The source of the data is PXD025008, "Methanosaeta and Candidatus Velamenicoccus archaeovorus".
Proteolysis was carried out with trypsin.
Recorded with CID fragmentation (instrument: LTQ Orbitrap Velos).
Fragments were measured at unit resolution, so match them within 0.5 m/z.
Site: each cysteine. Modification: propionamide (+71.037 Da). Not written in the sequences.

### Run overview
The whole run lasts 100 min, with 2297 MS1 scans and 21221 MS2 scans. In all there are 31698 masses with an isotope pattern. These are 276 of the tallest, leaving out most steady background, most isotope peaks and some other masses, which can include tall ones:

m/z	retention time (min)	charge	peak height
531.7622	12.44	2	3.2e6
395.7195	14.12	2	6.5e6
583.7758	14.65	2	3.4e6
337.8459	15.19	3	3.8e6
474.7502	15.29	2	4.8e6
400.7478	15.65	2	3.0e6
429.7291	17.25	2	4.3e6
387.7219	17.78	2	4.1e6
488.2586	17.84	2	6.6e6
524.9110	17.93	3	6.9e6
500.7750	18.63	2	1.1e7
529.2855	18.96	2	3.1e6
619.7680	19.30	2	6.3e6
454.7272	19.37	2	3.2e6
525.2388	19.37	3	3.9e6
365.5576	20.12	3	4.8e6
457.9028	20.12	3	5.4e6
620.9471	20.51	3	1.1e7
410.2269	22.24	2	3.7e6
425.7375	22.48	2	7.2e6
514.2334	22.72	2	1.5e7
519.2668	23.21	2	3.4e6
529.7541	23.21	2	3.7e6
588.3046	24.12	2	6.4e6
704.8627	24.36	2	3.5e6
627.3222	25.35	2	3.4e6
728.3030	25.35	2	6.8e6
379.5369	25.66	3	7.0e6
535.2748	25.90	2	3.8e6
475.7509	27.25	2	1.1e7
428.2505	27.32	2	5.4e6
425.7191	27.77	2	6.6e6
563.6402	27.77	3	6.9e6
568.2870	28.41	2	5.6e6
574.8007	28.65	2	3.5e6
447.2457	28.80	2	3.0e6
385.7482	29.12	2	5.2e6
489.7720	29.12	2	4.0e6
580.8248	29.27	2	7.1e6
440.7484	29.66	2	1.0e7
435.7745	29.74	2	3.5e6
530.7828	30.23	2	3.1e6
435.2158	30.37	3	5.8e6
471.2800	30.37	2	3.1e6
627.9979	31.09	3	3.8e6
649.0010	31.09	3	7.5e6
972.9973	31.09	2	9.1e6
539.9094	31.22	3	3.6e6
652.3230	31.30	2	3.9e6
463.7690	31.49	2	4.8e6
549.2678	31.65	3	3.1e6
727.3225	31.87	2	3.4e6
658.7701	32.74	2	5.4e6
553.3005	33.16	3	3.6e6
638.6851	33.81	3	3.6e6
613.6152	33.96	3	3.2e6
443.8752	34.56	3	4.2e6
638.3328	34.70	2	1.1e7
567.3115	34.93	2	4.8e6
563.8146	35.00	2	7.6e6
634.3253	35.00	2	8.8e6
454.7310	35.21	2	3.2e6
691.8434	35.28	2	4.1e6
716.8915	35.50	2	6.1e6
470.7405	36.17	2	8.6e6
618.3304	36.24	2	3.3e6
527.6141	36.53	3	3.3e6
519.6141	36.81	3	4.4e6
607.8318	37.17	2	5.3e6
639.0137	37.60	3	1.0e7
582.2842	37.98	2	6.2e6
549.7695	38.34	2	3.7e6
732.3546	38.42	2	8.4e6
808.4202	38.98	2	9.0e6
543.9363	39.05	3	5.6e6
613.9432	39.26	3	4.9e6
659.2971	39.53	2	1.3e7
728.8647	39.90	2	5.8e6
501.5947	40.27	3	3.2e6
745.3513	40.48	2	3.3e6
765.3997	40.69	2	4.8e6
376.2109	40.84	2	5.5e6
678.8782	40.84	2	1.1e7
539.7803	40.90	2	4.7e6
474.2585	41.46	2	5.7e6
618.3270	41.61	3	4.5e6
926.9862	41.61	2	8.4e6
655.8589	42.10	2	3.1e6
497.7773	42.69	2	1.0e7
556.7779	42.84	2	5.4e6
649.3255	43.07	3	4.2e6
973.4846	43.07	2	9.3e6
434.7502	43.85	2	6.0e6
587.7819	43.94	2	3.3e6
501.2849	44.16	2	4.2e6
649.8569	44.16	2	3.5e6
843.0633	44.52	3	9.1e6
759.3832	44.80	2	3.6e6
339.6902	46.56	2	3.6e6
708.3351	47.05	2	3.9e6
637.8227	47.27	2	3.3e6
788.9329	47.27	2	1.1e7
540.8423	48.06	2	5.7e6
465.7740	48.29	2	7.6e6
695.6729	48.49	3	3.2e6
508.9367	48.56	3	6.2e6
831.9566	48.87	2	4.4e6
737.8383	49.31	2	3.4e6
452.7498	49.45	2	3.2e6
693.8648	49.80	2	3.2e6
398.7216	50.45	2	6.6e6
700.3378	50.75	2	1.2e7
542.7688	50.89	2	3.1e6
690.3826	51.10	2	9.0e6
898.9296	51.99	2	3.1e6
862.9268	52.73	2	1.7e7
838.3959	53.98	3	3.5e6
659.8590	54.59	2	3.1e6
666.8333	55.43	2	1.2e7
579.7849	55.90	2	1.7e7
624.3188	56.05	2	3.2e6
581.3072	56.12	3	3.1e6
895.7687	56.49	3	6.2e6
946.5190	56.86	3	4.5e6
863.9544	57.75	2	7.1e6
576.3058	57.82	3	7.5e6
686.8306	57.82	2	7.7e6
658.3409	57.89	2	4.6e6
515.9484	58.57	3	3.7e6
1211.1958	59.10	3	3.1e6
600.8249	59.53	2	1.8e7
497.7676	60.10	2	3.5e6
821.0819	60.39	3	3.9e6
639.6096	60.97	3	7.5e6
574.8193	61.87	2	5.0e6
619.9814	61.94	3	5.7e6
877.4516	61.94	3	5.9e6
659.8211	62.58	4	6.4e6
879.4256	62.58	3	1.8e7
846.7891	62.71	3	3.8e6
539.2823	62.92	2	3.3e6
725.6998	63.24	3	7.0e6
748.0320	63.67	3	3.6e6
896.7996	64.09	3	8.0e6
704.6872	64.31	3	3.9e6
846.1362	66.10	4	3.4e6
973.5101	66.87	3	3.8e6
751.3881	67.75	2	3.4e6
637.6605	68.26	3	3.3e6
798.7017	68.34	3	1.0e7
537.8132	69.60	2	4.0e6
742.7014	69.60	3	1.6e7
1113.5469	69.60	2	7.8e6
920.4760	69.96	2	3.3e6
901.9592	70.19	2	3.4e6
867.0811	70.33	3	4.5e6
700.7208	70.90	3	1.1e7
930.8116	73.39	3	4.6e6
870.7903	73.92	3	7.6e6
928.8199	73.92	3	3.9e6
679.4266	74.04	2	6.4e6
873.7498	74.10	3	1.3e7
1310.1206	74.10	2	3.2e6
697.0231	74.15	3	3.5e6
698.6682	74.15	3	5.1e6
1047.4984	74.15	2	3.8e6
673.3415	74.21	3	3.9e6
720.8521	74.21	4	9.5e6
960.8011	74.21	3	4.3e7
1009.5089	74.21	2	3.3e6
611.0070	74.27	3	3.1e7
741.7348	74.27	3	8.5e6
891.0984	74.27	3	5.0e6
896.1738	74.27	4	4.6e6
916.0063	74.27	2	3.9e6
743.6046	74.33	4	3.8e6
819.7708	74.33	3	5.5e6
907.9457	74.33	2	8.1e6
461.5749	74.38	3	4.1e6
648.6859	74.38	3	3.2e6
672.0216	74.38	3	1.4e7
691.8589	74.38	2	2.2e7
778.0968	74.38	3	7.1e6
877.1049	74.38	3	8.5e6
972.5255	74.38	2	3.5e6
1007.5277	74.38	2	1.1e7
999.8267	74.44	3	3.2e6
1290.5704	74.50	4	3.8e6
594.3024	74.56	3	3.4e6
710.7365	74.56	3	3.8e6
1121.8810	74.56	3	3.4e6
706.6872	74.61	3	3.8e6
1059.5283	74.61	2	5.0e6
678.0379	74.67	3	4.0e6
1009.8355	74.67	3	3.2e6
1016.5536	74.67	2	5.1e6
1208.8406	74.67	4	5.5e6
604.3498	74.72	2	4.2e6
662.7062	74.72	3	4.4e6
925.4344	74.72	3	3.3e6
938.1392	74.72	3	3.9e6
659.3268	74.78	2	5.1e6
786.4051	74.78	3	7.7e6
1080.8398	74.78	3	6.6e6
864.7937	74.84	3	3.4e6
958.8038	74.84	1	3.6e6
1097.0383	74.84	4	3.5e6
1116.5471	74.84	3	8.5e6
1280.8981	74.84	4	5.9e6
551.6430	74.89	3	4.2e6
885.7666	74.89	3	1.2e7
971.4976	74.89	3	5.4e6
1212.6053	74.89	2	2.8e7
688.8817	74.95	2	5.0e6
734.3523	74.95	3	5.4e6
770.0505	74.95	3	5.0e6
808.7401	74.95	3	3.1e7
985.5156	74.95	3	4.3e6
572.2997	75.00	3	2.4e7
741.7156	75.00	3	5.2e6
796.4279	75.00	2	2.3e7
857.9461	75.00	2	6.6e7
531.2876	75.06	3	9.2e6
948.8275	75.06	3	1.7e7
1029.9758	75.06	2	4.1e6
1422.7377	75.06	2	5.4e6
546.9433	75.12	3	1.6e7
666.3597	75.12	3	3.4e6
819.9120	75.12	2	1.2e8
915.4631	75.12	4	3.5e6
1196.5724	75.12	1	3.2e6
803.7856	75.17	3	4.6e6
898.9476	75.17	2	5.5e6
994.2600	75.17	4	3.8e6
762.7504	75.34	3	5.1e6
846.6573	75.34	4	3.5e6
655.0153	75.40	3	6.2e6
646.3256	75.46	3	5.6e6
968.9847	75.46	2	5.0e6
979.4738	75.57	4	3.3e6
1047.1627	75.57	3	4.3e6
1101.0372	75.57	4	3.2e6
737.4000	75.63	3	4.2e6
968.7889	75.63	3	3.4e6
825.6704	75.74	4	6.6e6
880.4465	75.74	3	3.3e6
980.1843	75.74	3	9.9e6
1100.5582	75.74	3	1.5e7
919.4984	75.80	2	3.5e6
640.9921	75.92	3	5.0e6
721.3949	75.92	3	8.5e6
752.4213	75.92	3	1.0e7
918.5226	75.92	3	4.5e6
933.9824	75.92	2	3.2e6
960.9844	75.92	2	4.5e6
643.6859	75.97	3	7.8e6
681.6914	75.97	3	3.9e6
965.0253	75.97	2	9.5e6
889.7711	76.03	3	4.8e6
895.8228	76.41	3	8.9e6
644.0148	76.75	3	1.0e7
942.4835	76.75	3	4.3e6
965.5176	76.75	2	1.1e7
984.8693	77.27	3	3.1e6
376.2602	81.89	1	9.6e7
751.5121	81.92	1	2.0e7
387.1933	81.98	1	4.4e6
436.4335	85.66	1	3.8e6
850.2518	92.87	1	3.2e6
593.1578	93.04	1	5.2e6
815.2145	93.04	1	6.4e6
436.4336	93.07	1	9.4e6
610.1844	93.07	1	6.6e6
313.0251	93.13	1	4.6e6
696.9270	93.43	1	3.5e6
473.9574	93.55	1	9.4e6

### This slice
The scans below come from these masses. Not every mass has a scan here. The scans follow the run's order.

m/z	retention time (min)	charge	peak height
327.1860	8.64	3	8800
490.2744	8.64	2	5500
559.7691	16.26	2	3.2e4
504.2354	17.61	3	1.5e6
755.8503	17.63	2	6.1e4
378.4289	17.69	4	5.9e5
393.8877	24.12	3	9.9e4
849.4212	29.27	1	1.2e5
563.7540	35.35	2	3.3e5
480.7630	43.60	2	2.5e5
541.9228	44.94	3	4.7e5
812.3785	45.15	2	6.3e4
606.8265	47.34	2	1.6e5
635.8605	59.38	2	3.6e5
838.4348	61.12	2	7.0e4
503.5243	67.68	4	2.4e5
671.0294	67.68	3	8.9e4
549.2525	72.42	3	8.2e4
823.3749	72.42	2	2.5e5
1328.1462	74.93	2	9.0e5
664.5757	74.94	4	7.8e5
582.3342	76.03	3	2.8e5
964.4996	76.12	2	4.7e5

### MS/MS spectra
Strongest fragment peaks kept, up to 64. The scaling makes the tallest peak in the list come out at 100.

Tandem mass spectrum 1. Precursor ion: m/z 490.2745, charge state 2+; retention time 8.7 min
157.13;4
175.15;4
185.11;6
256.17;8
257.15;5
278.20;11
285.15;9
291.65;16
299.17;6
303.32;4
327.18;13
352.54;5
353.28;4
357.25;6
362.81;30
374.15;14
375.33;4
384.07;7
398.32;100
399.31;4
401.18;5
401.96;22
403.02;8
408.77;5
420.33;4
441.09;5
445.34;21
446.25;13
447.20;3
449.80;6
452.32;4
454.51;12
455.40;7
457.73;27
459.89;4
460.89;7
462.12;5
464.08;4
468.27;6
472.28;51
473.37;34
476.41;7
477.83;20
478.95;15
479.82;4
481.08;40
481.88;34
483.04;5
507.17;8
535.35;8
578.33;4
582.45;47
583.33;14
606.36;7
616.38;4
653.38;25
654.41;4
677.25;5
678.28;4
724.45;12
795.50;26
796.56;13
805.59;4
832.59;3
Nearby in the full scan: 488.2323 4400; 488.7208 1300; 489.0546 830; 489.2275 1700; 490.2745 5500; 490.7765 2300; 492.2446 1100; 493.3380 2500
Interpreted peaks:
m/z 175.15: y1
m/z 185.11: b2
m/z 256.17: b3
m/z 285.15: y3-H2O
m/z 291.65: y6++
m/z 299.17: a4
m/z 303.32: y3
m/z 327.18: b4
m/z 357.25: y4-NH3
m/z 362.81: y8++
m/z 374.15: y4
m/z 375.33: y4 13C
m/z 398.32: b5
m/z 399.31: b5 13C
m/z 445.34: y5
m/z 481.08: precursor-H2O++
m/z 535.35: b6
m/z 582.45: y6
m/z 583.33: y6 13C
m/z 606.36: b7
m/z 653.38: y7
m/z 654.41: y7 13C
m/z 724.45: y8
m/z 795.50: y9
m/z 796.56: y9 13C
m/z 805.59: b10
Match: AIAAAHAAGAR
Estimated confidence: confident, 99%

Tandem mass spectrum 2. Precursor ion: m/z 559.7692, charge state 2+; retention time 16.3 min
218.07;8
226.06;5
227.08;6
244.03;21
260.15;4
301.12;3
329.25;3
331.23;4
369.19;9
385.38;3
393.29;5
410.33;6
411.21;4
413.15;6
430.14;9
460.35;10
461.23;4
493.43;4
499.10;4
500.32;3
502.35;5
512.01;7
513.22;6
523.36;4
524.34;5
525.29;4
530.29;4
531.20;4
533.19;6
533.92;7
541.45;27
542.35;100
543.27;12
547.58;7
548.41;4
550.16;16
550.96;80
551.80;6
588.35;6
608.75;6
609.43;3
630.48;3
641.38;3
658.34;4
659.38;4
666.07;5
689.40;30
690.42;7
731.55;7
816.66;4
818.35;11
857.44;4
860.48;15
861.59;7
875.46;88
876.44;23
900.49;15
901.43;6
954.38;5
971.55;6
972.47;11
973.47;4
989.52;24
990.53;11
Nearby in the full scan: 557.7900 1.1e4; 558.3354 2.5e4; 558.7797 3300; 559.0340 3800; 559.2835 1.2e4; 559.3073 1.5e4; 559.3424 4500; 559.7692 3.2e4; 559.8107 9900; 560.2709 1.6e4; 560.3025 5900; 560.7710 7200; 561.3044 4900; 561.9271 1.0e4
Interpreted peaks:
m/z 226.06: b2-H2O
m/z 227.08: b2-NH3
m/z 244.03: b2
m/z 260.15: y2
m/z 301.12: b3
m/z 331.23: y3
m/z 413.15: b4-NH3
m/z 430.14: b4
m/z 460.35: y4
m/z 461.23: y4 13C
m/z 550.96: precursor-H2O++
m/z 588.35: y5
m/z 659.38: b6
m/z 689.40: y6
m/z 690.42: y6 13C
m/z 818.35: y7
m/z 857.44: y8-H2O
m/z 875.46: y8
m/z 876.44: y8 13C
m/z 954.38: b9-H2O
m/z 972.47: b9
m/z 973.47: b9 13C
Match: DQGETQEALK
Estimated confidence: confident, 99%

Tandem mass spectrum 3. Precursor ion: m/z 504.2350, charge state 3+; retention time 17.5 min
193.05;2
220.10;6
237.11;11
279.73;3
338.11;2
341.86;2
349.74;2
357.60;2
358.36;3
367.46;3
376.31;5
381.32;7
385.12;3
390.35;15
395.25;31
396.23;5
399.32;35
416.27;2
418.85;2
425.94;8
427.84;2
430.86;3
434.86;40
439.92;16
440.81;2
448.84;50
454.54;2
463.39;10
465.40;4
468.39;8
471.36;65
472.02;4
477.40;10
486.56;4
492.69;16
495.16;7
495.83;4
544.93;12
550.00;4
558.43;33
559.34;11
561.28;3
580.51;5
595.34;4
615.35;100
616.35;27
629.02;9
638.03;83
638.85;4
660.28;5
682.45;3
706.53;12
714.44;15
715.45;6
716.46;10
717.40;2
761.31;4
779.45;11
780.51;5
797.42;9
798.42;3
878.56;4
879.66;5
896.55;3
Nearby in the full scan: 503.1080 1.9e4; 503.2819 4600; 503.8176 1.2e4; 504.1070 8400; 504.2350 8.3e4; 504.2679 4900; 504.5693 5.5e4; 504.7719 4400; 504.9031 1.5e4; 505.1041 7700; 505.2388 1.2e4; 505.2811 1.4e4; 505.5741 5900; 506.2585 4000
Interpreted peaks:
m/z 237.11: b2
m/z 279.73: y4++
m/z 341.86: b6++
m/z 390.35: b7-H2O++
m/z 395.25: y3
m/z 396.23: y3 13C
m/z 399.32: b7++
m/z 425.94: y11+++
m/z 439.92: b8-H2O++
m/z 448.84: b8++
m/z 463.39: b4-NH3
m/z 468.39: b9-H2O++
m/z 471.36: y12+++
m/z 477.40: b9++
m/z 558.43: y4
m/z 559.34: y4 13C
m/z 580.51: y10++
m/z 595.34: b5
m/z 615.35: y5
m/z 616.35: y5 13C
m/z 629.02: y11-H2O++
m/z 638.03: y11++
m/z 682.45: b6
m/z 706.53: y12++
m/z 714.44: y6
m/z 715.45: y6 13C
m/z 779.45: b7-H2O
m/z 780.51: b7-H2O 13C
m/z 797.42: b7
m/z 798.42: b7 13C
m/z 896.55: b8
Match: VHDKDSDVGYGYR
Estimated confidence: confident, 99%

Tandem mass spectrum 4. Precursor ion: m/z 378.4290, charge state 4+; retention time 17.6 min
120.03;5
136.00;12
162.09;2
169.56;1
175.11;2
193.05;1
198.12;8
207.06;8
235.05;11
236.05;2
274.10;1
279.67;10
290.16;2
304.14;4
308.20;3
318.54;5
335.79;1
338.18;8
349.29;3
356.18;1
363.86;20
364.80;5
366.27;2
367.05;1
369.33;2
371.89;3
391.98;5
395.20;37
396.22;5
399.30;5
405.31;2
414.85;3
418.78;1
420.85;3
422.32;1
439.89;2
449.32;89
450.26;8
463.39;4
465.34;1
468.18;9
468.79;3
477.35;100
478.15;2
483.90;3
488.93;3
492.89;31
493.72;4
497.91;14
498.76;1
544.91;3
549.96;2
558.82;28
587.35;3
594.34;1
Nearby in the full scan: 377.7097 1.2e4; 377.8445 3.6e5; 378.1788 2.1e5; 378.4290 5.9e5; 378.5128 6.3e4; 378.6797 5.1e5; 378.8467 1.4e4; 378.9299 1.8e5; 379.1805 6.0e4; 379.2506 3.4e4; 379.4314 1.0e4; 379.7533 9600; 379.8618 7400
Same neutral mass as scan 3, at another charge and at about the same time. Recurring here: that scan's b7++, b9++, y3 and y4++.
Interpreted peaks:
m/z 136.00: imm(Y)
m/z 175.11: y1
m/z 279.67: y4++
m/z 338.18: y2
m/z 395.20: y3
m/z 396.22: y3 13C
m/z 399.30: b7++
m/z 468.18: b9-H2O++
m/z 477.35: b9++
m/z 558.82: b10++
m/z 587.35: b11++
Match: VHDKDSDVGYGYR
Estimated confidence: confident, 99%

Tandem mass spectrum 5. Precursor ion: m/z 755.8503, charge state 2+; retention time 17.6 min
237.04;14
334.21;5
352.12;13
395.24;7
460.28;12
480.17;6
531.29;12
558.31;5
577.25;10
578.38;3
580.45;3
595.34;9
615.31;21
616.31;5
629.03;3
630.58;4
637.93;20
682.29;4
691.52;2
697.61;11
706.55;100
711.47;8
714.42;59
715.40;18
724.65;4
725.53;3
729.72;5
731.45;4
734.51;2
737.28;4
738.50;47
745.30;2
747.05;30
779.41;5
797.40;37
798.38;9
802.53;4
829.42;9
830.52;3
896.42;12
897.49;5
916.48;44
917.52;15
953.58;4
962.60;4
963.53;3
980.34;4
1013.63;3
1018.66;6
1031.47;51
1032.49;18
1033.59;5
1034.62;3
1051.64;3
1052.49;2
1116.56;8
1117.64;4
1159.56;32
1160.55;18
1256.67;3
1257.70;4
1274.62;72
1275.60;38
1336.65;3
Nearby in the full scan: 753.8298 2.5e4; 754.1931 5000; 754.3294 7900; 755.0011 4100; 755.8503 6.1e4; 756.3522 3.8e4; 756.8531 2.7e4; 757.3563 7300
Same neutral mass as scan 3, at another charge and at about the same time. The peaks in common include that scan's b8, y3, y4, y5, y6, y10++, y11++ and y12++.
Interpreted peaks:
m/z 237.04: b2
m/z 334.21: b3-H2O
m/z 352.12: b3
m/z 395.24: y3
m/z 480.17: b4
m/z 558.31: y4
m/z 577.25: b5-H2O
m/z 580.45: y10++
m/z 595.34: b5
m/z 615.31: y5
m/z 616.31: y5 13C
m/z 637.93: y11++
m/z 682.29: b6
m/z 697.61: y12-H2O++
m/z 706.55: y12++
m/z 714.42: y6
m/z 715.40: y6 13C
m/z 747.05: precursor-H2O++
m/z 779.41: b7-H2O
m/z 797.40: b7
m/z 798.38: b7 13C
m/z 829.42: y7
m/z 830.52: y7 13C
m/z 896.42: b8
m/z 897.49: b8 13C
m/z 916.48: y8
m/z 917.52: y8 13C
m/z 953.58: b9
m/z 1031.47: y9
m/z 1032.49: y9 13C
m/z 1116.56: b10
m/z 1117.64: b10 13C
m/z 1159.56: y10
m/z 1160.55: y10 13C
m/z 1256.67: y11-H2O
m/z 1274.62: y11
m/z 1275.60: y11 13C
m/z 1336.65: b12
Match: VHDKDSDVGYGYR
Estimated confidence: confident, 99%

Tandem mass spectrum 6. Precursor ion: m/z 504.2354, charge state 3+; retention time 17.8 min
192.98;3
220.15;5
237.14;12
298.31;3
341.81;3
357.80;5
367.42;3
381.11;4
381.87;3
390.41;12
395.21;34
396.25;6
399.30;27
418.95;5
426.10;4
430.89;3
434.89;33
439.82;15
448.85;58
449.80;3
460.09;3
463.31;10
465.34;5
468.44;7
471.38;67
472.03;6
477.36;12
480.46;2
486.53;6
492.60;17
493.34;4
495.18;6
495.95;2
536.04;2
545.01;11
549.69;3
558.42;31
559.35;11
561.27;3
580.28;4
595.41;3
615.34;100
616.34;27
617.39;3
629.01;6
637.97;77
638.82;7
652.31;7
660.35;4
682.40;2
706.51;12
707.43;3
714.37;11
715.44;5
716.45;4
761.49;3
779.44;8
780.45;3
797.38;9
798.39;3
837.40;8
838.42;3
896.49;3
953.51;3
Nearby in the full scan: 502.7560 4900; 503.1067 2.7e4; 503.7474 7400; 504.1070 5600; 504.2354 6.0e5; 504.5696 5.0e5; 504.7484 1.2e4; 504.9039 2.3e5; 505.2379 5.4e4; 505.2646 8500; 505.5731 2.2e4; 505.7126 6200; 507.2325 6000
The same precursor as scan 3 and at about the same time. The peaks in common include that scan's y3, y4, y5, y6, y10++, y11++, y12++ and y12+++.
Interpreted peaks:
m/z 237.14: b2
m/z 341.81: b6++
m/z 357.80: y6++
m/z 390.41: b7-H2O++
m/z 395.21: y3
m/z 396.25: y3 13C
m/z 399.30: b7++
m/z 439.82: b8-H2O++
m/z 448.85: b8++
m/z 463.31: b4-NH3
m/z 471.38: y12+++
m/z 477.36: b9++
m/z 558.42: y4
m/z 559.35: y4 13C
m/z 580.28: y10++
m/z 595.41: b5
m/z 615.34: y5
m/z 616.34: y5 13C
m/z 637.97: y11++
m/z 682.40: b6
m/z 706.51: y12++
m/z 714.37: y6
m/z 715.44: y6 13C
m/z 797.38: b7
m/z 798.39: b7 13C
m/z 896.49: b8
m/z 953.51: b9
Match: VHDKDSDVGYGYR
Estimated confidence: confident, 99%

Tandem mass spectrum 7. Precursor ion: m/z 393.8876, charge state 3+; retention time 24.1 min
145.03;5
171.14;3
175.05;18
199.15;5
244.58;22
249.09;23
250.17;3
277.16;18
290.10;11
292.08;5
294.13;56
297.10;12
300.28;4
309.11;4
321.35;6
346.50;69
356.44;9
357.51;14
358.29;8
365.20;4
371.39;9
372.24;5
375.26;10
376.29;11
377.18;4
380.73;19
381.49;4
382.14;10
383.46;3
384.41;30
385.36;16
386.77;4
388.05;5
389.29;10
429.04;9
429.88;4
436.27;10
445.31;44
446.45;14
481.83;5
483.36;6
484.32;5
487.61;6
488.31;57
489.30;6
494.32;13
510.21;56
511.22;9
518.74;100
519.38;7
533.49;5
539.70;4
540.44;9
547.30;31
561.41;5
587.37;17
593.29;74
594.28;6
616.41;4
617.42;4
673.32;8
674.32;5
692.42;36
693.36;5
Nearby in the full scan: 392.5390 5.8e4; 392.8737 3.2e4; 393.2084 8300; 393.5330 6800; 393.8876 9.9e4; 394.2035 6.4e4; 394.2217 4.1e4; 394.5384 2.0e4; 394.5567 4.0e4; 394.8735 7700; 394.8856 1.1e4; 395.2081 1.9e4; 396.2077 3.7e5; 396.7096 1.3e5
Interpreted peaks:
m/z 175.05: y1
m/z 290.10: y2
m/z 294.13: y5++
m/z 297.10: b6++
m/z 346.50: b7++
m/z 389.29: y3
m/z 488.31: y4
m/z 489.30: y4 13C
m/z 494.32: b5 or b10-H2O++
m/z 587.37: y5
m/z 593.29: b6
m/z 594.28: b6 13C
m/z 692.42: b7
m/z 693.36: b7 13C
Match: HVAEGVVVVDR
Estimated confidence: confident, 99%

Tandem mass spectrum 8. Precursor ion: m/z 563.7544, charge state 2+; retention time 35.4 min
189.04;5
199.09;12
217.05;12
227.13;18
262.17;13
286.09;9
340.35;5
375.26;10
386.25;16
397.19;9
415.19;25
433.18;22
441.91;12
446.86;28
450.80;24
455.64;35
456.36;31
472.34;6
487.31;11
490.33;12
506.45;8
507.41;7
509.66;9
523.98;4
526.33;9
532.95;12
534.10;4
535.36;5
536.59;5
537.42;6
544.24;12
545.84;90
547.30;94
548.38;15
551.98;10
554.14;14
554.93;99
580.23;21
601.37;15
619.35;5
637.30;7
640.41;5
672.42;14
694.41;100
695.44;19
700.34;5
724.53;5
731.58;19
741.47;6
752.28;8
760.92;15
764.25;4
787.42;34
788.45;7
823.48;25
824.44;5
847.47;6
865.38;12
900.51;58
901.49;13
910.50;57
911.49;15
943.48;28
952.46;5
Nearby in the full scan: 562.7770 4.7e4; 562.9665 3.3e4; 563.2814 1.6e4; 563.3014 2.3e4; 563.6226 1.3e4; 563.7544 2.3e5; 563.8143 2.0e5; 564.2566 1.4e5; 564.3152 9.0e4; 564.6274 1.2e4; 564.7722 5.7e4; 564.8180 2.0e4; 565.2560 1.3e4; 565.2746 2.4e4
Interpreted peaks:
m/z 189.04: a2
m/z 199.09: b2-H2O
m/z 217.05: b2
m/z 262.17: y2
m/z 286.09: b3-H2O
m/z 375.26: y3
m/z 415.19: b4-H2O
m/z 433.18: b4
m/z 455.64: y8++
m/z 472.34: y4-H2O
m/z 490.33: y4
m/z 506.45: y9++
m/z 547.30: y5
m/z 548.38: y5 13C
m/z 554.93: precursor-H2O++
m/z 580.23: b5
m/z 619.35: b6-H2O
m/z 637.30: b6
m/z 694.41: y6
m/z 695.44: y6 13C
m/z 752.28: b7
m/z 823.48: y7
m/z 824.44: y7 13C
m/z 847.47: b8-H2O
m/z 865.38: b8
m/z 910.50: y8
m/z 911.49: y8 13C
m/z 952.46: b9
Match: DTSEFGDISR
Estimated confidence: confident, 99%

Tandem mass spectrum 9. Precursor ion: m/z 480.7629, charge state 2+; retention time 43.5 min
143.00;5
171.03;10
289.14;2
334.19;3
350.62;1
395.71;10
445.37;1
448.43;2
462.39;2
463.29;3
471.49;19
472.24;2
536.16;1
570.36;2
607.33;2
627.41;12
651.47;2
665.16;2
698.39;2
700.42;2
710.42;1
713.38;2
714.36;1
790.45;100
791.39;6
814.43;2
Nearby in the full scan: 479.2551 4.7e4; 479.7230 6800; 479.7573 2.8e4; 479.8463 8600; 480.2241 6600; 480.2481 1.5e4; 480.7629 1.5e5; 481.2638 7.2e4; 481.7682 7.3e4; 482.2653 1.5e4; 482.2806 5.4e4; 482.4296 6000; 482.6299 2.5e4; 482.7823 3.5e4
Interpreted peaks:
m/z 143.00: a2
m/z 171.03: b2
m/z 334.19: b3
m/z 395.71: y6++
m/z 471.49: precursor-H2O++
m/z 627.41: y5
m/z 790.45: y6
m/z 791.39: y6 13C
m/z 814.43: b7
Match: AVYGFIYK
Estimated confidence: confident, 99%

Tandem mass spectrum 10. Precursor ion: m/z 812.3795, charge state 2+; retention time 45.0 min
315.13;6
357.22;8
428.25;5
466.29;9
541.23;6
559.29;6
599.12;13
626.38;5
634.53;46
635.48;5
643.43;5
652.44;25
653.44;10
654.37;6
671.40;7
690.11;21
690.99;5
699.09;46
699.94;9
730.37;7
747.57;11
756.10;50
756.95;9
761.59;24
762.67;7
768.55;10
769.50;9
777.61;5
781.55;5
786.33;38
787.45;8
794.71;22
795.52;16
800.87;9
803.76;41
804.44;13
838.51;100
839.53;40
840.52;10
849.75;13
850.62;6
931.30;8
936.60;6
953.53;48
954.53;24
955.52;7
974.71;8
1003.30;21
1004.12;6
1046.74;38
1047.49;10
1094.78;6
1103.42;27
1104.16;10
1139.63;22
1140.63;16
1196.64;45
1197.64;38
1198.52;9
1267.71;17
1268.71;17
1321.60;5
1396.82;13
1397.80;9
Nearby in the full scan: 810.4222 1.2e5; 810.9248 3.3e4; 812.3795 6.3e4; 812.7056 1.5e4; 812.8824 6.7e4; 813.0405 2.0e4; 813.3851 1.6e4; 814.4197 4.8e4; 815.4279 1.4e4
Interpreted peaks:
m/z 357.22: b3
m/z 428.25: b4
m/z 466.29: y3
m/z 599.12: y9++
m/z 634.53: y10++
m/z 643.43: a6
m/z 652.44: y4
m/z 653.44: y4 13C
m/z 671.40: b6
m/z 690.11: y11-H2O++
m/z 699.09: y11++
m/z 756.10: y12++
m/z 781.55: y5
m/z 786.33: b7
m/z 787.45: b7 13C
m/z 803.76: precursor-H2O++
m/z 838.51: y6
m/z 839.53: y6 13C
m/z 936.60: y7-NH3
m/z 953.53: y7
m/z 1139.63: y8
m/z 1140.63: y8 13C
m/z 1196.64: y9
m/z 1197.64: y9 13C
m/z 1267.71: y10
m/z 1268.71: y10 13C
m/z 1321.60: b11
m/z 1396.82: y11
m/z 1397.80: y11 13C
Match: INEAGWDGEWYKR
Estimated confidence: confident, 99%

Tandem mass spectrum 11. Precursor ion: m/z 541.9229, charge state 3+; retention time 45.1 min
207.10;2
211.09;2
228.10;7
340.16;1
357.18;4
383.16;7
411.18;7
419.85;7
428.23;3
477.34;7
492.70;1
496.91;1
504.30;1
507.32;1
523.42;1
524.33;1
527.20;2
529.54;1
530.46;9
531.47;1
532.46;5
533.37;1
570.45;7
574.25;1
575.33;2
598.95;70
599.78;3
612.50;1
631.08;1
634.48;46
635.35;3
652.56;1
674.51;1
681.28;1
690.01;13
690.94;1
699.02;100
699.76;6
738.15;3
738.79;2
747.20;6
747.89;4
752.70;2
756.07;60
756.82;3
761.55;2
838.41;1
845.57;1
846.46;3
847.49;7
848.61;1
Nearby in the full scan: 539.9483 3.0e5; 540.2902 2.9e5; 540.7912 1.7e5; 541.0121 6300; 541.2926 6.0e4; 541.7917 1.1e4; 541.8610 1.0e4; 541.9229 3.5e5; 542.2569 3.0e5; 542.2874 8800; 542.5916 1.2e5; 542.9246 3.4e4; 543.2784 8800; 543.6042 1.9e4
Same neutral mass as scan 10, in a different charge state and at about the same time. Shared peaks include scan 10's b3, b4, y9++, y10++, y11++ and y12++.
Interpreted peaks:
m/z 228.10: b2
m/z 357.18: b3
m/z 419.85: y6++
m/z 428.23: b4
m/z 477.34: y7++
m/z 570.45: y8++
m/z 598.95: y9++
m/z 634.48: y10++
m/z 690.01: y11-H2O++
m/z 699.02: y11++
m/z 756.07: y12++
Match: INEAGWDGEWYKR
Estimated confidence: confident, 99%

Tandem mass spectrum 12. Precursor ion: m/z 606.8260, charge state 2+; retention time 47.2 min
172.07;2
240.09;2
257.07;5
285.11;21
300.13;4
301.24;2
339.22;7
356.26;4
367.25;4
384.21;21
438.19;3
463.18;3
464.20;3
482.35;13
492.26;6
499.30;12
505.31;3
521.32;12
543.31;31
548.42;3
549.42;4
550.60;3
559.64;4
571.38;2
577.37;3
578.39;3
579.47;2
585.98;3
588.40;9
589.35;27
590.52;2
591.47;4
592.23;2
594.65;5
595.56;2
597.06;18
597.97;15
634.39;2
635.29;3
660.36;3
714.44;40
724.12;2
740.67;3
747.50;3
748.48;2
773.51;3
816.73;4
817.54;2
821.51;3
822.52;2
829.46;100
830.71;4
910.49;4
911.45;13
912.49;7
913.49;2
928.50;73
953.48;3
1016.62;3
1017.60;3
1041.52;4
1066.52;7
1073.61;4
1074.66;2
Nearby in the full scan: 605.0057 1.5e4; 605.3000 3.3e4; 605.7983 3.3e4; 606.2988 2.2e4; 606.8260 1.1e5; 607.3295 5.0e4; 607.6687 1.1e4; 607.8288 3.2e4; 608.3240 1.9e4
Interpreted peaks:
m/z 172.07: b2
m/z 257.07: a3
m/z 285.11: b3
m/z 367.25: b4-NH3
m/z 384.21: b4
m/z 482.35: b5-NH3
m/z 499.30: b5
m/z 521.32: y9++
m/z 714.44: y6
m/z 829.46: y7
m/z 910.49: y8-H2O
m/z 911.45: y8-NH3
m/z 912.49: y8-NH3 13C
m/z 928.50: y8
m/z 953.48: b9
m/z 1041.52: y9
m/z 1066.52: b10
Match: GNIVDPDEIIK
Estimated confidence: confident, 99%

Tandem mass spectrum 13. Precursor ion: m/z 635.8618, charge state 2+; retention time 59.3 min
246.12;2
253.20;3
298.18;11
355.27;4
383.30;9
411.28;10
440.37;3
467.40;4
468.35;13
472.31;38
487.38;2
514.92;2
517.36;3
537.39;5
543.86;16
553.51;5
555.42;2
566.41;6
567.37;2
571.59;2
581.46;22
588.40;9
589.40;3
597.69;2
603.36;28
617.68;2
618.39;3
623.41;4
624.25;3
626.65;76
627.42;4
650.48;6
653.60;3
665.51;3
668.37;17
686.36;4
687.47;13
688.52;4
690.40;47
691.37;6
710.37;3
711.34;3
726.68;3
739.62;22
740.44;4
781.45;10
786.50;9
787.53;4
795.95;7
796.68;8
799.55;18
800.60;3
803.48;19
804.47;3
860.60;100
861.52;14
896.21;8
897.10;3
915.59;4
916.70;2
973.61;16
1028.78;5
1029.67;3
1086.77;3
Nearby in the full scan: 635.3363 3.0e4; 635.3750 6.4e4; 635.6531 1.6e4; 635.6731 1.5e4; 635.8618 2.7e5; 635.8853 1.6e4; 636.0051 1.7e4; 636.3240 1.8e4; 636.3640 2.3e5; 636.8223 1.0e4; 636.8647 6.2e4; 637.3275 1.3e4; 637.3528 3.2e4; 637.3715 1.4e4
Interpreted peaks:
m/z 246.12: y2
m/z 298.18: b3
m/z 383.30: a4
m/z 411.28: b4
m/z 440.37: a5
m/z 468.35: b5
m/z 472.31: y4
m/z 487.38: y9++
m/z 543.86: y10++
m/z 553.51: a6
m/z 581.46: b6
m/z 603.36: y5
m/z 626.65: precursor-H2O++
m/z 650.48: b7-H2O
m/z 668.37: b7
m/z 690.40: y6
m/z 691.37: y6 13C
m/z 781.45: b8-H2O
m/z 786.50: y7-NH3
m/z 787.53: y7-NH3 13C
m/z 799.55: b8
m/z 800.60: b8 13C
m/z 803.48: y7
m/z 804.47: y7 13C
m/z 860.60: y8
m/z 861.52: y8 13C
m/z 973.61: y9
m/z 1086.77: y10
Match: IALIGLSMPEAR
Estimated confidence: confident, 99%

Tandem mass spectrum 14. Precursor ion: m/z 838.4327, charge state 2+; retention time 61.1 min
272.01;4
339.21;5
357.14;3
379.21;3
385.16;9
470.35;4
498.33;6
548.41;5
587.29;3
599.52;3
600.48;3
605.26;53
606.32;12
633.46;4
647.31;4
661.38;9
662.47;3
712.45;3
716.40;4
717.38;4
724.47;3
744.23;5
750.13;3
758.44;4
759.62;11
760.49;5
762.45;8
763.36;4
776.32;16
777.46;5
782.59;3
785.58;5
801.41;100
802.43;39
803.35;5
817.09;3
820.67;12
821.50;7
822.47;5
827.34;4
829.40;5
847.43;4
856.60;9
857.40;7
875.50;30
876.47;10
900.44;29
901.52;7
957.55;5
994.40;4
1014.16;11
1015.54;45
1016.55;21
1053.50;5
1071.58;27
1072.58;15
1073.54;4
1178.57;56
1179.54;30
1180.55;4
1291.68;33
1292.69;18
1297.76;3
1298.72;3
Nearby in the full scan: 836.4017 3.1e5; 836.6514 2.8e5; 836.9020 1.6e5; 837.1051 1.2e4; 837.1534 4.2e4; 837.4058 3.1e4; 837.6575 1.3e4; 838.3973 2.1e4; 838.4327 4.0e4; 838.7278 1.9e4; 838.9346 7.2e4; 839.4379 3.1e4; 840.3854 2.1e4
Interpreted peaks:
m/z 357.14: a4
m/z 379.21: y3
m/z 385.16: b4
m/z 470.35: a5
m/z 498.33: b5
m/z 587.29: y5-H2O
m/z 605.26: y5
m/z 606.32: y5 13C
m/z 633.46: a6
m/z 661.38: b6
m/z 662.47: b6 13C
m/z 724.47: y13++
m/z 758.44: b7-H2O
m/z 776.32: b7
m/z 777.46: b7 13C
m/z 801.41: y7
m/z 802.43: y7 13C
m/z 829.40: precursor-H2O++
m/z 847.43: a8
m/z 875.50: b8
m/z 876.47: b8 13C
m/z 900.44: y8
m/z 901.52: y8 13C
m/z 1015.54: y9
m/z 1016.55: y9 13C
m/z 1053.50: b10-H2O
m/z 1071.58: b10
m/z 1072.58: b10 13C
m/z 1178.57: y10
m/z 1179.54: y10 13C
m/z 1291.68: y11
m/z 1292.69: y11 13C
m/z 1297.76: b12
m/z 1298.72: b12 13C
Match: IDGVLYDVPVPETMK
Estimated confidence: confident, 99%

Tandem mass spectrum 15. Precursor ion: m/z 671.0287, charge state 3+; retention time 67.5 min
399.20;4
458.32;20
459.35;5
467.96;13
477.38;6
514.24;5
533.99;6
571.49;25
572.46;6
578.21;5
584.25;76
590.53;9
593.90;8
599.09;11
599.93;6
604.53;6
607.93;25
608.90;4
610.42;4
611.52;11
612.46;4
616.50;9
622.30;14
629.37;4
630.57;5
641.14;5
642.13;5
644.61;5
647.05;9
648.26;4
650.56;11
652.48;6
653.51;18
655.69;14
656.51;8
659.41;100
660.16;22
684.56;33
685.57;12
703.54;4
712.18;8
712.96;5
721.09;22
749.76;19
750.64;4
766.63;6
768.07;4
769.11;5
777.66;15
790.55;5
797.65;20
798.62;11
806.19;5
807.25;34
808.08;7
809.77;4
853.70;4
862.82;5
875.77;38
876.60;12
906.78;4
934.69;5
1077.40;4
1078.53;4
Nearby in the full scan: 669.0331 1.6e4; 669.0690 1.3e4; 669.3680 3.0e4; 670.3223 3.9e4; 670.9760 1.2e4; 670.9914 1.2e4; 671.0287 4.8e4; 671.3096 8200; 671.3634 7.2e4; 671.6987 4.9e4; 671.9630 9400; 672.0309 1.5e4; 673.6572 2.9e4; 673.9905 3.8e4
Interpreted peaks:
m/z 399.20: b3
m/z 458.32: y4
m/z 459.35: y4 13C
m/z 467.96: y8++
m/z 514.24: b4
m/z 571.49: y5
m/z 572.46: y5 13C
m/z 584.25: y15+++
m/z 599.09: b10-H2O++
m/z 607.93: b10++
m/z 611.52: y11++
m/z 622.30: y16+++
m/z 684.56: y6
m/z 685.57: y6 13C
m/z 721.09: b12++
m/z 749.76: y13++
m/z 777.66: b13++
m/z 790.55: b6
m/z 797.65: y7
m/z 798.62: y7 13C
m/z 806.19: b14++
m/z 807.25: y14++
m/z 875.77: y15++
m/z 934.69: y8
m/z 1077.40: b9
Match: FNHDYIGTEHLLLGLIR
Estimated confidence: confident, 99%

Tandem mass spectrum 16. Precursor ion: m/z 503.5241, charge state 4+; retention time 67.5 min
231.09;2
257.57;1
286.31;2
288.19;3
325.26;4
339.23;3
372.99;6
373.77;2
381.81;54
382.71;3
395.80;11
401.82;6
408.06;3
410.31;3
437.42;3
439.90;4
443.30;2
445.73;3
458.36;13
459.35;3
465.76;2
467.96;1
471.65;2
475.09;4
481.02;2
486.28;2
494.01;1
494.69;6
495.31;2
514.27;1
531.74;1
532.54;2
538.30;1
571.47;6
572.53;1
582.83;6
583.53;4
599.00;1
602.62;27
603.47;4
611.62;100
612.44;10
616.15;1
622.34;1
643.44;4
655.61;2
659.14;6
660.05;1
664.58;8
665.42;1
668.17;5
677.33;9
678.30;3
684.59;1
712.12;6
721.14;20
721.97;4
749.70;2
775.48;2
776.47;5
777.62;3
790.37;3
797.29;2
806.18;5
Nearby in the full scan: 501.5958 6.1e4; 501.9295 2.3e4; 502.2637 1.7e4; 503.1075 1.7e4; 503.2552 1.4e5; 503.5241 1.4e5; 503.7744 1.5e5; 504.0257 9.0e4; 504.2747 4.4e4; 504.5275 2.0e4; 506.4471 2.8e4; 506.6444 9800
Same neutral mass as scan 15, at another charge and at about the same time. The peaks in common include that scan's b6, b12++, b14++, y4, y5 and y11++.
Interpreted peaks:
m/z 288.19: y2
m/z 395.80: b6++
m/z 458.36: y4
m/z 459.35: y4 13C
m/z 571.47: y5
m/z 572.53: y5 13C
m/z 602.62: y11-H2O++
m/z 611.62: y11++
m/z 664.58: b11++
m/z 668.17: y12++
m/z 677.33: b5
m/z 678.30: b5 13C
m/z 721.14: b12++
m/z 790.37: b6
m/z 806.18: b14++
Match: FNHDYIGTEHLLLGLIR
Estimated confidence: confident, 99%

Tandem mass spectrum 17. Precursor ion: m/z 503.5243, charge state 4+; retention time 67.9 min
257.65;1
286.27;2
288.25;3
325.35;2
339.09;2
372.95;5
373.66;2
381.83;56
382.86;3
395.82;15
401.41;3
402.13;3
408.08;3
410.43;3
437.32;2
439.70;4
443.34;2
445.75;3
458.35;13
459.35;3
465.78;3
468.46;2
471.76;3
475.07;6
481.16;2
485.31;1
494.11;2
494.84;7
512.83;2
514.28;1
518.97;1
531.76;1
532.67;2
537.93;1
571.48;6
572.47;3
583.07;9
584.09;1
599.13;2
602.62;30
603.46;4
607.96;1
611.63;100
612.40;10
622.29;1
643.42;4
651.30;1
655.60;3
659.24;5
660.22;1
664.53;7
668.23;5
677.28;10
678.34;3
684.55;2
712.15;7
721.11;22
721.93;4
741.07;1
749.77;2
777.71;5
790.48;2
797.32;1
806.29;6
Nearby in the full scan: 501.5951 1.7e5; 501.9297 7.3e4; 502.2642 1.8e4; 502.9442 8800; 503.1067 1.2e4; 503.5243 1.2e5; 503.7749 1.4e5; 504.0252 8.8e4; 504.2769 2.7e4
The same precursor as scan 16 and at about the same time. Recurring here: scan 16's b6, b6++, b11++, b12++, y2, y4, y5 and y11++.
Interpreted peaks:
m/z 288.25: y2
m/z 395.82: b6++
m/z 401.41: y3
m/z 458.35: y4
m/z 459.35: y4 13C
m/z 571.48: y5
m/z 572.47: y5 13C
m/z 583.07: y10++
m/z 602.62: y11-H2O++
m/z 611.63: y11++
m/z 664.53: b11++
m/z 677.28: b5
m/z 678.34: b5 13C
m/z 684.55: y6
m/z 721.11: b12++
m/z 790.48: b6
Match: FNHDYIGTEHLLLGLIR
Estimated confidence: confident, 99%

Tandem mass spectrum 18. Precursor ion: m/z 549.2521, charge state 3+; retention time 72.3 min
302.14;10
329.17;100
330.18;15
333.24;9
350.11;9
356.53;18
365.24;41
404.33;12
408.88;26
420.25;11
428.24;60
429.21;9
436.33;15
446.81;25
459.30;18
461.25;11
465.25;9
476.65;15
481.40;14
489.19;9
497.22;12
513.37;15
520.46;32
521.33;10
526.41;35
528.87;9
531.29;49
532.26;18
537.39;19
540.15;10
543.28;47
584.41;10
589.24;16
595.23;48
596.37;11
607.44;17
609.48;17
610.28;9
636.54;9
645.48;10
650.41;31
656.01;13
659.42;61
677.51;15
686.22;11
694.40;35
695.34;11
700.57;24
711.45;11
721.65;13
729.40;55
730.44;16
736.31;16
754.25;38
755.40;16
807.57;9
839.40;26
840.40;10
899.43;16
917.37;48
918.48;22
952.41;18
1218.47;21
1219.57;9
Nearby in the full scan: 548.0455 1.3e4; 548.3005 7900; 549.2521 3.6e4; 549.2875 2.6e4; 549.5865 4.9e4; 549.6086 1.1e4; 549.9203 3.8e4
Interpreted peaks:
m/z 329.17: y3
m/z 365.24: y6++
m/z 428.24: y4
m/z 429.21: y4 13C
m/z 446.81: y7++
m/z 459.30: b6++
m/z 520.46: y8++
m/z 543.28: y5
m/z 584.41: y9++
m/z 589.24: b4-H2O
m/z 650.41: b9-H2O++
m/z 659.42: b9++
m/z 677.51: y10++
m/z 729.40: y6
m/z 730.44: y6 13C
m/z 736.31: b5-H2O or b11++
m/z 754.25: b5
m/z 755.40: b5 13C
m/z 917.37: b6
m/z 918.48: b6 13C
m/z 1218.47: b8
m/z 1219.57: b8 13C
Match: EYWQFYWDVPGR
Estimated confidence: confident, 99%

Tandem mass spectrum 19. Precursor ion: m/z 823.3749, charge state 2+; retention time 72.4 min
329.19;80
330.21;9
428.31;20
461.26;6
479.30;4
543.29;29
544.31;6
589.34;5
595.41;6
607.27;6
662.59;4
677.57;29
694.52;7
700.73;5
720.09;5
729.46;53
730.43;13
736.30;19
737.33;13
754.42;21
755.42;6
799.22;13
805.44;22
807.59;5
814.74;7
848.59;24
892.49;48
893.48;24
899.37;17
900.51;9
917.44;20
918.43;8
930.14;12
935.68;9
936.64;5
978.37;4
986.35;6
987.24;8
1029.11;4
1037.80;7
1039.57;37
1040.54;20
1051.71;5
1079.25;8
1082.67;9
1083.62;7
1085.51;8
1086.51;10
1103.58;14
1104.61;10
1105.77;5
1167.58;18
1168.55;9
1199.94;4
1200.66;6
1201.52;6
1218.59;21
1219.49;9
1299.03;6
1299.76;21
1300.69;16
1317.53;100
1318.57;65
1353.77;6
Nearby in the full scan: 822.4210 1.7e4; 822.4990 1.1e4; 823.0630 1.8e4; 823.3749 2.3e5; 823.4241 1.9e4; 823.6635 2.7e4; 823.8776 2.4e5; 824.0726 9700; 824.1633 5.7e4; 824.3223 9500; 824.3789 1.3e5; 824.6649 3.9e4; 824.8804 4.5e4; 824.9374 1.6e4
Same neutral mass as scan 18, in a different charge state and at about the same time. The peaks in common include scan 18's b5, b6, b8, y3, y4, y5, y6 and y10++.
Interpreted peaks:
m/z 329.19: y3
m/z 428.31: y4
m/z 461.26: b3-H2O
m/z 479.30: b3
m/z 543.29: y5
m/z 544.31: y5 13C
m/z 589.34: b4-H2O
m/z 607.27: b4
m/z 677.57: y10++
m/z 729.46: y6
m/z 730.43: y6 13C
m/z 736.30: b5-H2O
m/z 754.42: b5
m/z 755.42: b5 13C
m/z 892.49: y7
m/z 893.48: y7 13C
m/z 899.37: b6-H2O
m/z 900.51: b6-H2O 13C
m/z 917.44: b6
m/z 918.43: b6 13C
m/z 1039.57: y8
m/z 1040.54: y8 13C
m/z 1085.51: b7-H2O
m/z 1086.51: b7-NH3
m/z 1103.58: b7
m/z 1104.61: b7 13C
m/z 1167.58: y9
m/z 1168.55: y9 13C
m/z 1200.66: b8-H2O
m/z 1218.59: b8
m/z 1219.49: b8 13C
m/z 1317.53: b9
m/z 1318.57: b9 13C
m/z 1353.77: y10
Match: EYWQFYWDVPGR
Estimated confidence: confident, 99%

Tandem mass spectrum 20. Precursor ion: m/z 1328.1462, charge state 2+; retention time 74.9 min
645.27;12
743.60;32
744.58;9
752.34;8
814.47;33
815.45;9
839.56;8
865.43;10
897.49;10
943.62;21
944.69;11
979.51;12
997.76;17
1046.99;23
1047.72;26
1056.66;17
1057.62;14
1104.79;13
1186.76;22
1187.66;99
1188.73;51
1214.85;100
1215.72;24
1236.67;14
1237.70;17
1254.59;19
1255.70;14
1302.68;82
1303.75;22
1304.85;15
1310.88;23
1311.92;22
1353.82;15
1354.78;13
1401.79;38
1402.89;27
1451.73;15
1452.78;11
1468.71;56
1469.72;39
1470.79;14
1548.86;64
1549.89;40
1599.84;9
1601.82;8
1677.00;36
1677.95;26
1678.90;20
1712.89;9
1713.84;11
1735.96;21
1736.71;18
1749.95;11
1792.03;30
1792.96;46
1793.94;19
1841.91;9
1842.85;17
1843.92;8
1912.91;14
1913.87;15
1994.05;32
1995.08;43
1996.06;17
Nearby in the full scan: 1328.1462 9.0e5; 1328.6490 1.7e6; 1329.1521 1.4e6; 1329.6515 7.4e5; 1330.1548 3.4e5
Interpreted peaks:
m/z 645.27: b6-NH3
m/z 743.60: y7
m/z 744.58: y7 13C
m/z 814.47: y8
m/z 815.45: y8 13C
m/z 943.62: y9
m/z 944.69: y9 13C
m/z 979.51: b9
m/z 997.76: y18++
m/z 1046.99: y19++
m/z 1056.66: y10
m/z 1057.62: y10 13C
m/z 1104.79: y20++
m/z 1187.66: y11
m/z 1188.73: y11 13C
m/z 1214.85: y22++
m/z 1236.67: b11-H2O
m/z 1237.70: b11-NH3
m/z 1254.59: b11
m/z 1255.70: b11 13C
m/z 1302.68: y12
m/z 1303.75: y12 13C
m/z 1353.82: b12
m/z 1354.78: b12 13C
m/z 1401.79: y13
m/z 1402.89: y13 13C
m/z 1451.73: b13-NH3
m/z 1452.78: b13-NH3 13C
m/z 1468.71: b13
m/z 1469.72: b13 13C
m/z 1548.86: y14
m/z 1549.89: y14 13C
m/z 1599.84: b14
m/z 1677.00: y15
m/z 1677.95: y15 13C
m/z 1712.89: b15
m/z 1713.84: b15 13C
m/z 1792.03: y16
m/z 1841.91: b16
m/z 1912.91: b17
m/z 1913.87: b17 13C
m/z 1994.05: y18
m/z 1995.08: y18 13C
Match: NIGYDVSDDKFVDMLEAGIIDPTK
Estimated confidence: confident, 99%

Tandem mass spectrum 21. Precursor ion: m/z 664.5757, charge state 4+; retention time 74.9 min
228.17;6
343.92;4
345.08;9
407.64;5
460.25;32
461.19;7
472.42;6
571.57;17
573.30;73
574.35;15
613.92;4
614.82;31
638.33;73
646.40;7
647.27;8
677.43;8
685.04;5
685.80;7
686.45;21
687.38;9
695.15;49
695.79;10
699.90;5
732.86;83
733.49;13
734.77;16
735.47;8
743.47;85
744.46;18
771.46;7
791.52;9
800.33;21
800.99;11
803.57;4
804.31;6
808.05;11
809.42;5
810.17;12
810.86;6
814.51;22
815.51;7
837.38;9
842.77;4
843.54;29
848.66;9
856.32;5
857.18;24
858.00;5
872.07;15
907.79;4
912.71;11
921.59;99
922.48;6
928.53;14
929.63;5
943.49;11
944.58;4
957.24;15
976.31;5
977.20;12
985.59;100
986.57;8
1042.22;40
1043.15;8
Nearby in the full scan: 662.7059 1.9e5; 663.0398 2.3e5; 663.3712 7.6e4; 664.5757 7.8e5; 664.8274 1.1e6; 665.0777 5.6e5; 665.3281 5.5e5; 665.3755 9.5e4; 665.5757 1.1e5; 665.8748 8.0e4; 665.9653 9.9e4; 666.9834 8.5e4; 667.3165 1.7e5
Same neutral mass as scan 20, in a different charge state and at about the same time. Shared peaks include that scan's y7, y8 and y9.
Interpreted peaks:
m/z 228.17: b2
m/z 343.92: y6++
m/z 460.25: y4
m/z 461.19: y4 13C
m/z 472.42: y9++
m/z 573.30: y5
m/z 574.35: y5 13C
m/z 677.43: b12++
m/z 686.45: y6
m/z 687.38: y6 13C
m/z 734.77: b13++
m/z 743.47: y7
m/z 744.46: y7 13C
m/z 791.52: b14-H2O++ or y21+++
m/z 800.33: b14++
m/z 810.17: y22+++
m/z 814.51: y8
m/z 815.51: y8 13C
m/z 857.18: b15++
m/z 921.59: b16++
m/z 943.49: y9
m/z 944.58: y9 13C
m/z 957.24: b17++
m/z 985.59: b18++
m/z 1042.22: b19++
Match: NIGYDVSDDKFVDMLEAGIIDPTK
Estimated confidence: confident, 99%

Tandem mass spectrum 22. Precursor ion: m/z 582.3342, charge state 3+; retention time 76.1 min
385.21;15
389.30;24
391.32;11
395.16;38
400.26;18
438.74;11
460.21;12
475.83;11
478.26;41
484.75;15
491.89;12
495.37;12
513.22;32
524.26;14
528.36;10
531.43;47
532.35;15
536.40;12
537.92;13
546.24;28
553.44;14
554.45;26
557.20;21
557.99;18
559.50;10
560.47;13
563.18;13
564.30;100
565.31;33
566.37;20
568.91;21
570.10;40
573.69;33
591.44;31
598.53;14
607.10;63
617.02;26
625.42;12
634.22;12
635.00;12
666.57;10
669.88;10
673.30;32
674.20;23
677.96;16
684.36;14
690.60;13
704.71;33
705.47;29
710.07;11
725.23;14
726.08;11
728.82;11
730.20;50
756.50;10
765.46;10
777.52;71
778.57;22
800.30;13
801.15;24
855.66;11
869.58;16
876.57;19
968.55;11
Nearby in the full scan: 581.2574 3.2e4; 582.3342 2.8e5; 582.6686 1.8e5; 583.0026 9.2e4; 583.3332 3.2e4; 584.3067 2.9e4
Interpreted peaks:
m/z 391.32: y3
m/z 400.26: b5
m/z 478.26: y4
m/z 495.37: y9++ or b6-H2O
m/z 513.22: b6
m/z 528.36: b12++
m/z 591.44: y5
m/z 617.02: y12++
m/z 673.30: y13++
m/z 677.96: b15++
m/z 690.60: y6
m/z 730.20: y14++
m/z 756.50: b9
m/z 765.46: y15++
m/z 777.52: y7
m/z 778.57: y7 13C
m/z 801.15: y16++
m/z 869.58: b10
m/z 876.57: y8
m/z 968.55: b11
Match: GSAALLAGDLVSVLSLMK
Estimated confidence: confident, 99%

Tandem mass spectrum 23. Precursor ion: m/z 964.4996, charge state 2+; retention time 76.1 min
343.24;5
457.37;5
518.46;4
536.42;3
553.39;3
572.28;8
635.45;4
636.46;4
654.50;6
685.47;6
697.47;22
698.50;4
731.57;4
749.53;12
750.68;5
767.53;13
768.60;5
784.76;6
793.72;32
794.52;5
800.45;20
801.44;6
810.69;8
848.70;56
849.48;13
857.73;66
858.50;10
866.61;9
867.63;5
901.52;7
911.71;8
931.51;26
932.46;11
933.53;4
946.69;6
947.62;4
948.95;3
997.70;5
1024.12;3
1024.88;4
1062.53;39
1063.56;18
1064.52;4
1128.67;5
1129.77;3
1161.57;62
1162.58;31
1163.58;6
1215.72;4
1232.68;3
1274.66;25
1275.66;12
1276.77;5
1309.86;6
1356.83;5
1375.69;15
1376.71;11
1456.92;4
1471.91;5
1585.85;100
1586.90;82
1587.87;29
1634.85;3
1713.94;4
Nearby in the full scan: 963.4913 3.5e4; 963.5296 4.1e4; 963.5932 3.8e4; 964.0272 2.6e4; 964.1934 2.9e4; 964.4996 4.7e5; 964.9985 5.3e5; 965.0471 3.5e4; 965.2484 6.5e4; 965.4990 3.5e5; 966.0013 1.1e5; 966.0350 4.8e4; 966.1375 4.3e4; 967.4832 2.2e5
Interpreted peaks:
m/z 343.24: b3
m/z 457.37: y3
m/z 536.42: b5-NH3
m/z 553.39: b5
m/z 572.28: y4
m/z 636.46: b6-H2O
m/z 654.50: b6
m/z 685.47: y5
m/z 749.53: b7-H2O
m/z 750.68: b7-H2O 13C
m/z 767.53: b7
m/z 768.60: b7 13C
m/z 793.72: y13++
m/z 800.45: y6
m/z 801.44: y6 13C
m/z 848.70: y14-H2O++ or b8-H2O
m/z 857.73: y14++
m/z 866.61: b8
m/z 867.63: b8 13C
m/z 931.51: y7
m/z 932.46: y7 13C
m/z 997.70: b9
m/z 1062.53: y8
m/z 1063.56: y8 13C
m/z 1128.67: b10
m/z 1129.77: b10 13C
m/z 1161.57: y9
m/z 1162.58: y9 13C
m/z 1215.72: a11
m/z 1274.66: y10
m/z 1275.66: y10 13C
m/z 1356.83: b12
m/z 1375.69: y11
m/z 1376.71: y11 13C
m/z 1585.85: y13
m/z 1586.90: y13 13C
m/z 1634.85: b14
m/z 1713.94: y14
Match: TLQPLTIVMMDLDYFK
Estimated confidence: confident, 99%

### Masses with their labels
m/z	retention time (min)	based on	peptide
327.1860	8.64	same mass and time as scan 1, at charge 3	AIAAAHAAGAR
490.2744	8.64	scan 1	AIAAAHAAGAR
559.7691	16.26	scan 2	DQGETQEALK
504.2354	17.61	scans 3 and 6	VHDKDSDVGYGYR
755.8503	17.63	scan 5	VHDKDSDVGYGYR
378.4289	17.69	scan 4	VHDKDSDVGYGYR
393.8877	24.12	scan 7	HVAEGVVVVDR
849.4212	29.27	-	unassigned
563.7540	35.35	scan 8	DTSEFGDISR
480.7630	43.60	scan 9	AVYGFIYK
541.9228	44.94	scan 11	INEAGWDGEWYKR
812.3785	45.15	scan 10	INEAGWDGEWYKR
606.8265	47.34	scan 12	GNIVDPDEIIK
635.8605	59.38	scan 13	IALIGLSMPEAR
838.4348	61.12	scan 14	IDGVLYDVPVPETMK
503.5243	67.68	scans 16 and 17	FNHDYIGTEHLLLGLIR
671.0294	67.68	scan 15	FNHDYIGTEHLLLGLIR
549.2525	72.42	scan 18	EYWQFYWDVPGR
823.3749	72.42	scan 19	EYWQFYWDVPGR
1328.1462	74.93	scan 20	NIGYDVSDDKFVDMLEAGIIDPTK
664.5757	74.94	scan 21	NIGYDVSDDKFVDMLEAGIIDPTK
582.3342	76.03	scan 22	GSAALLAGDLVSVLSLMK
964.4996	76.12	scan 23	TLQPLTIVMMDLDYFK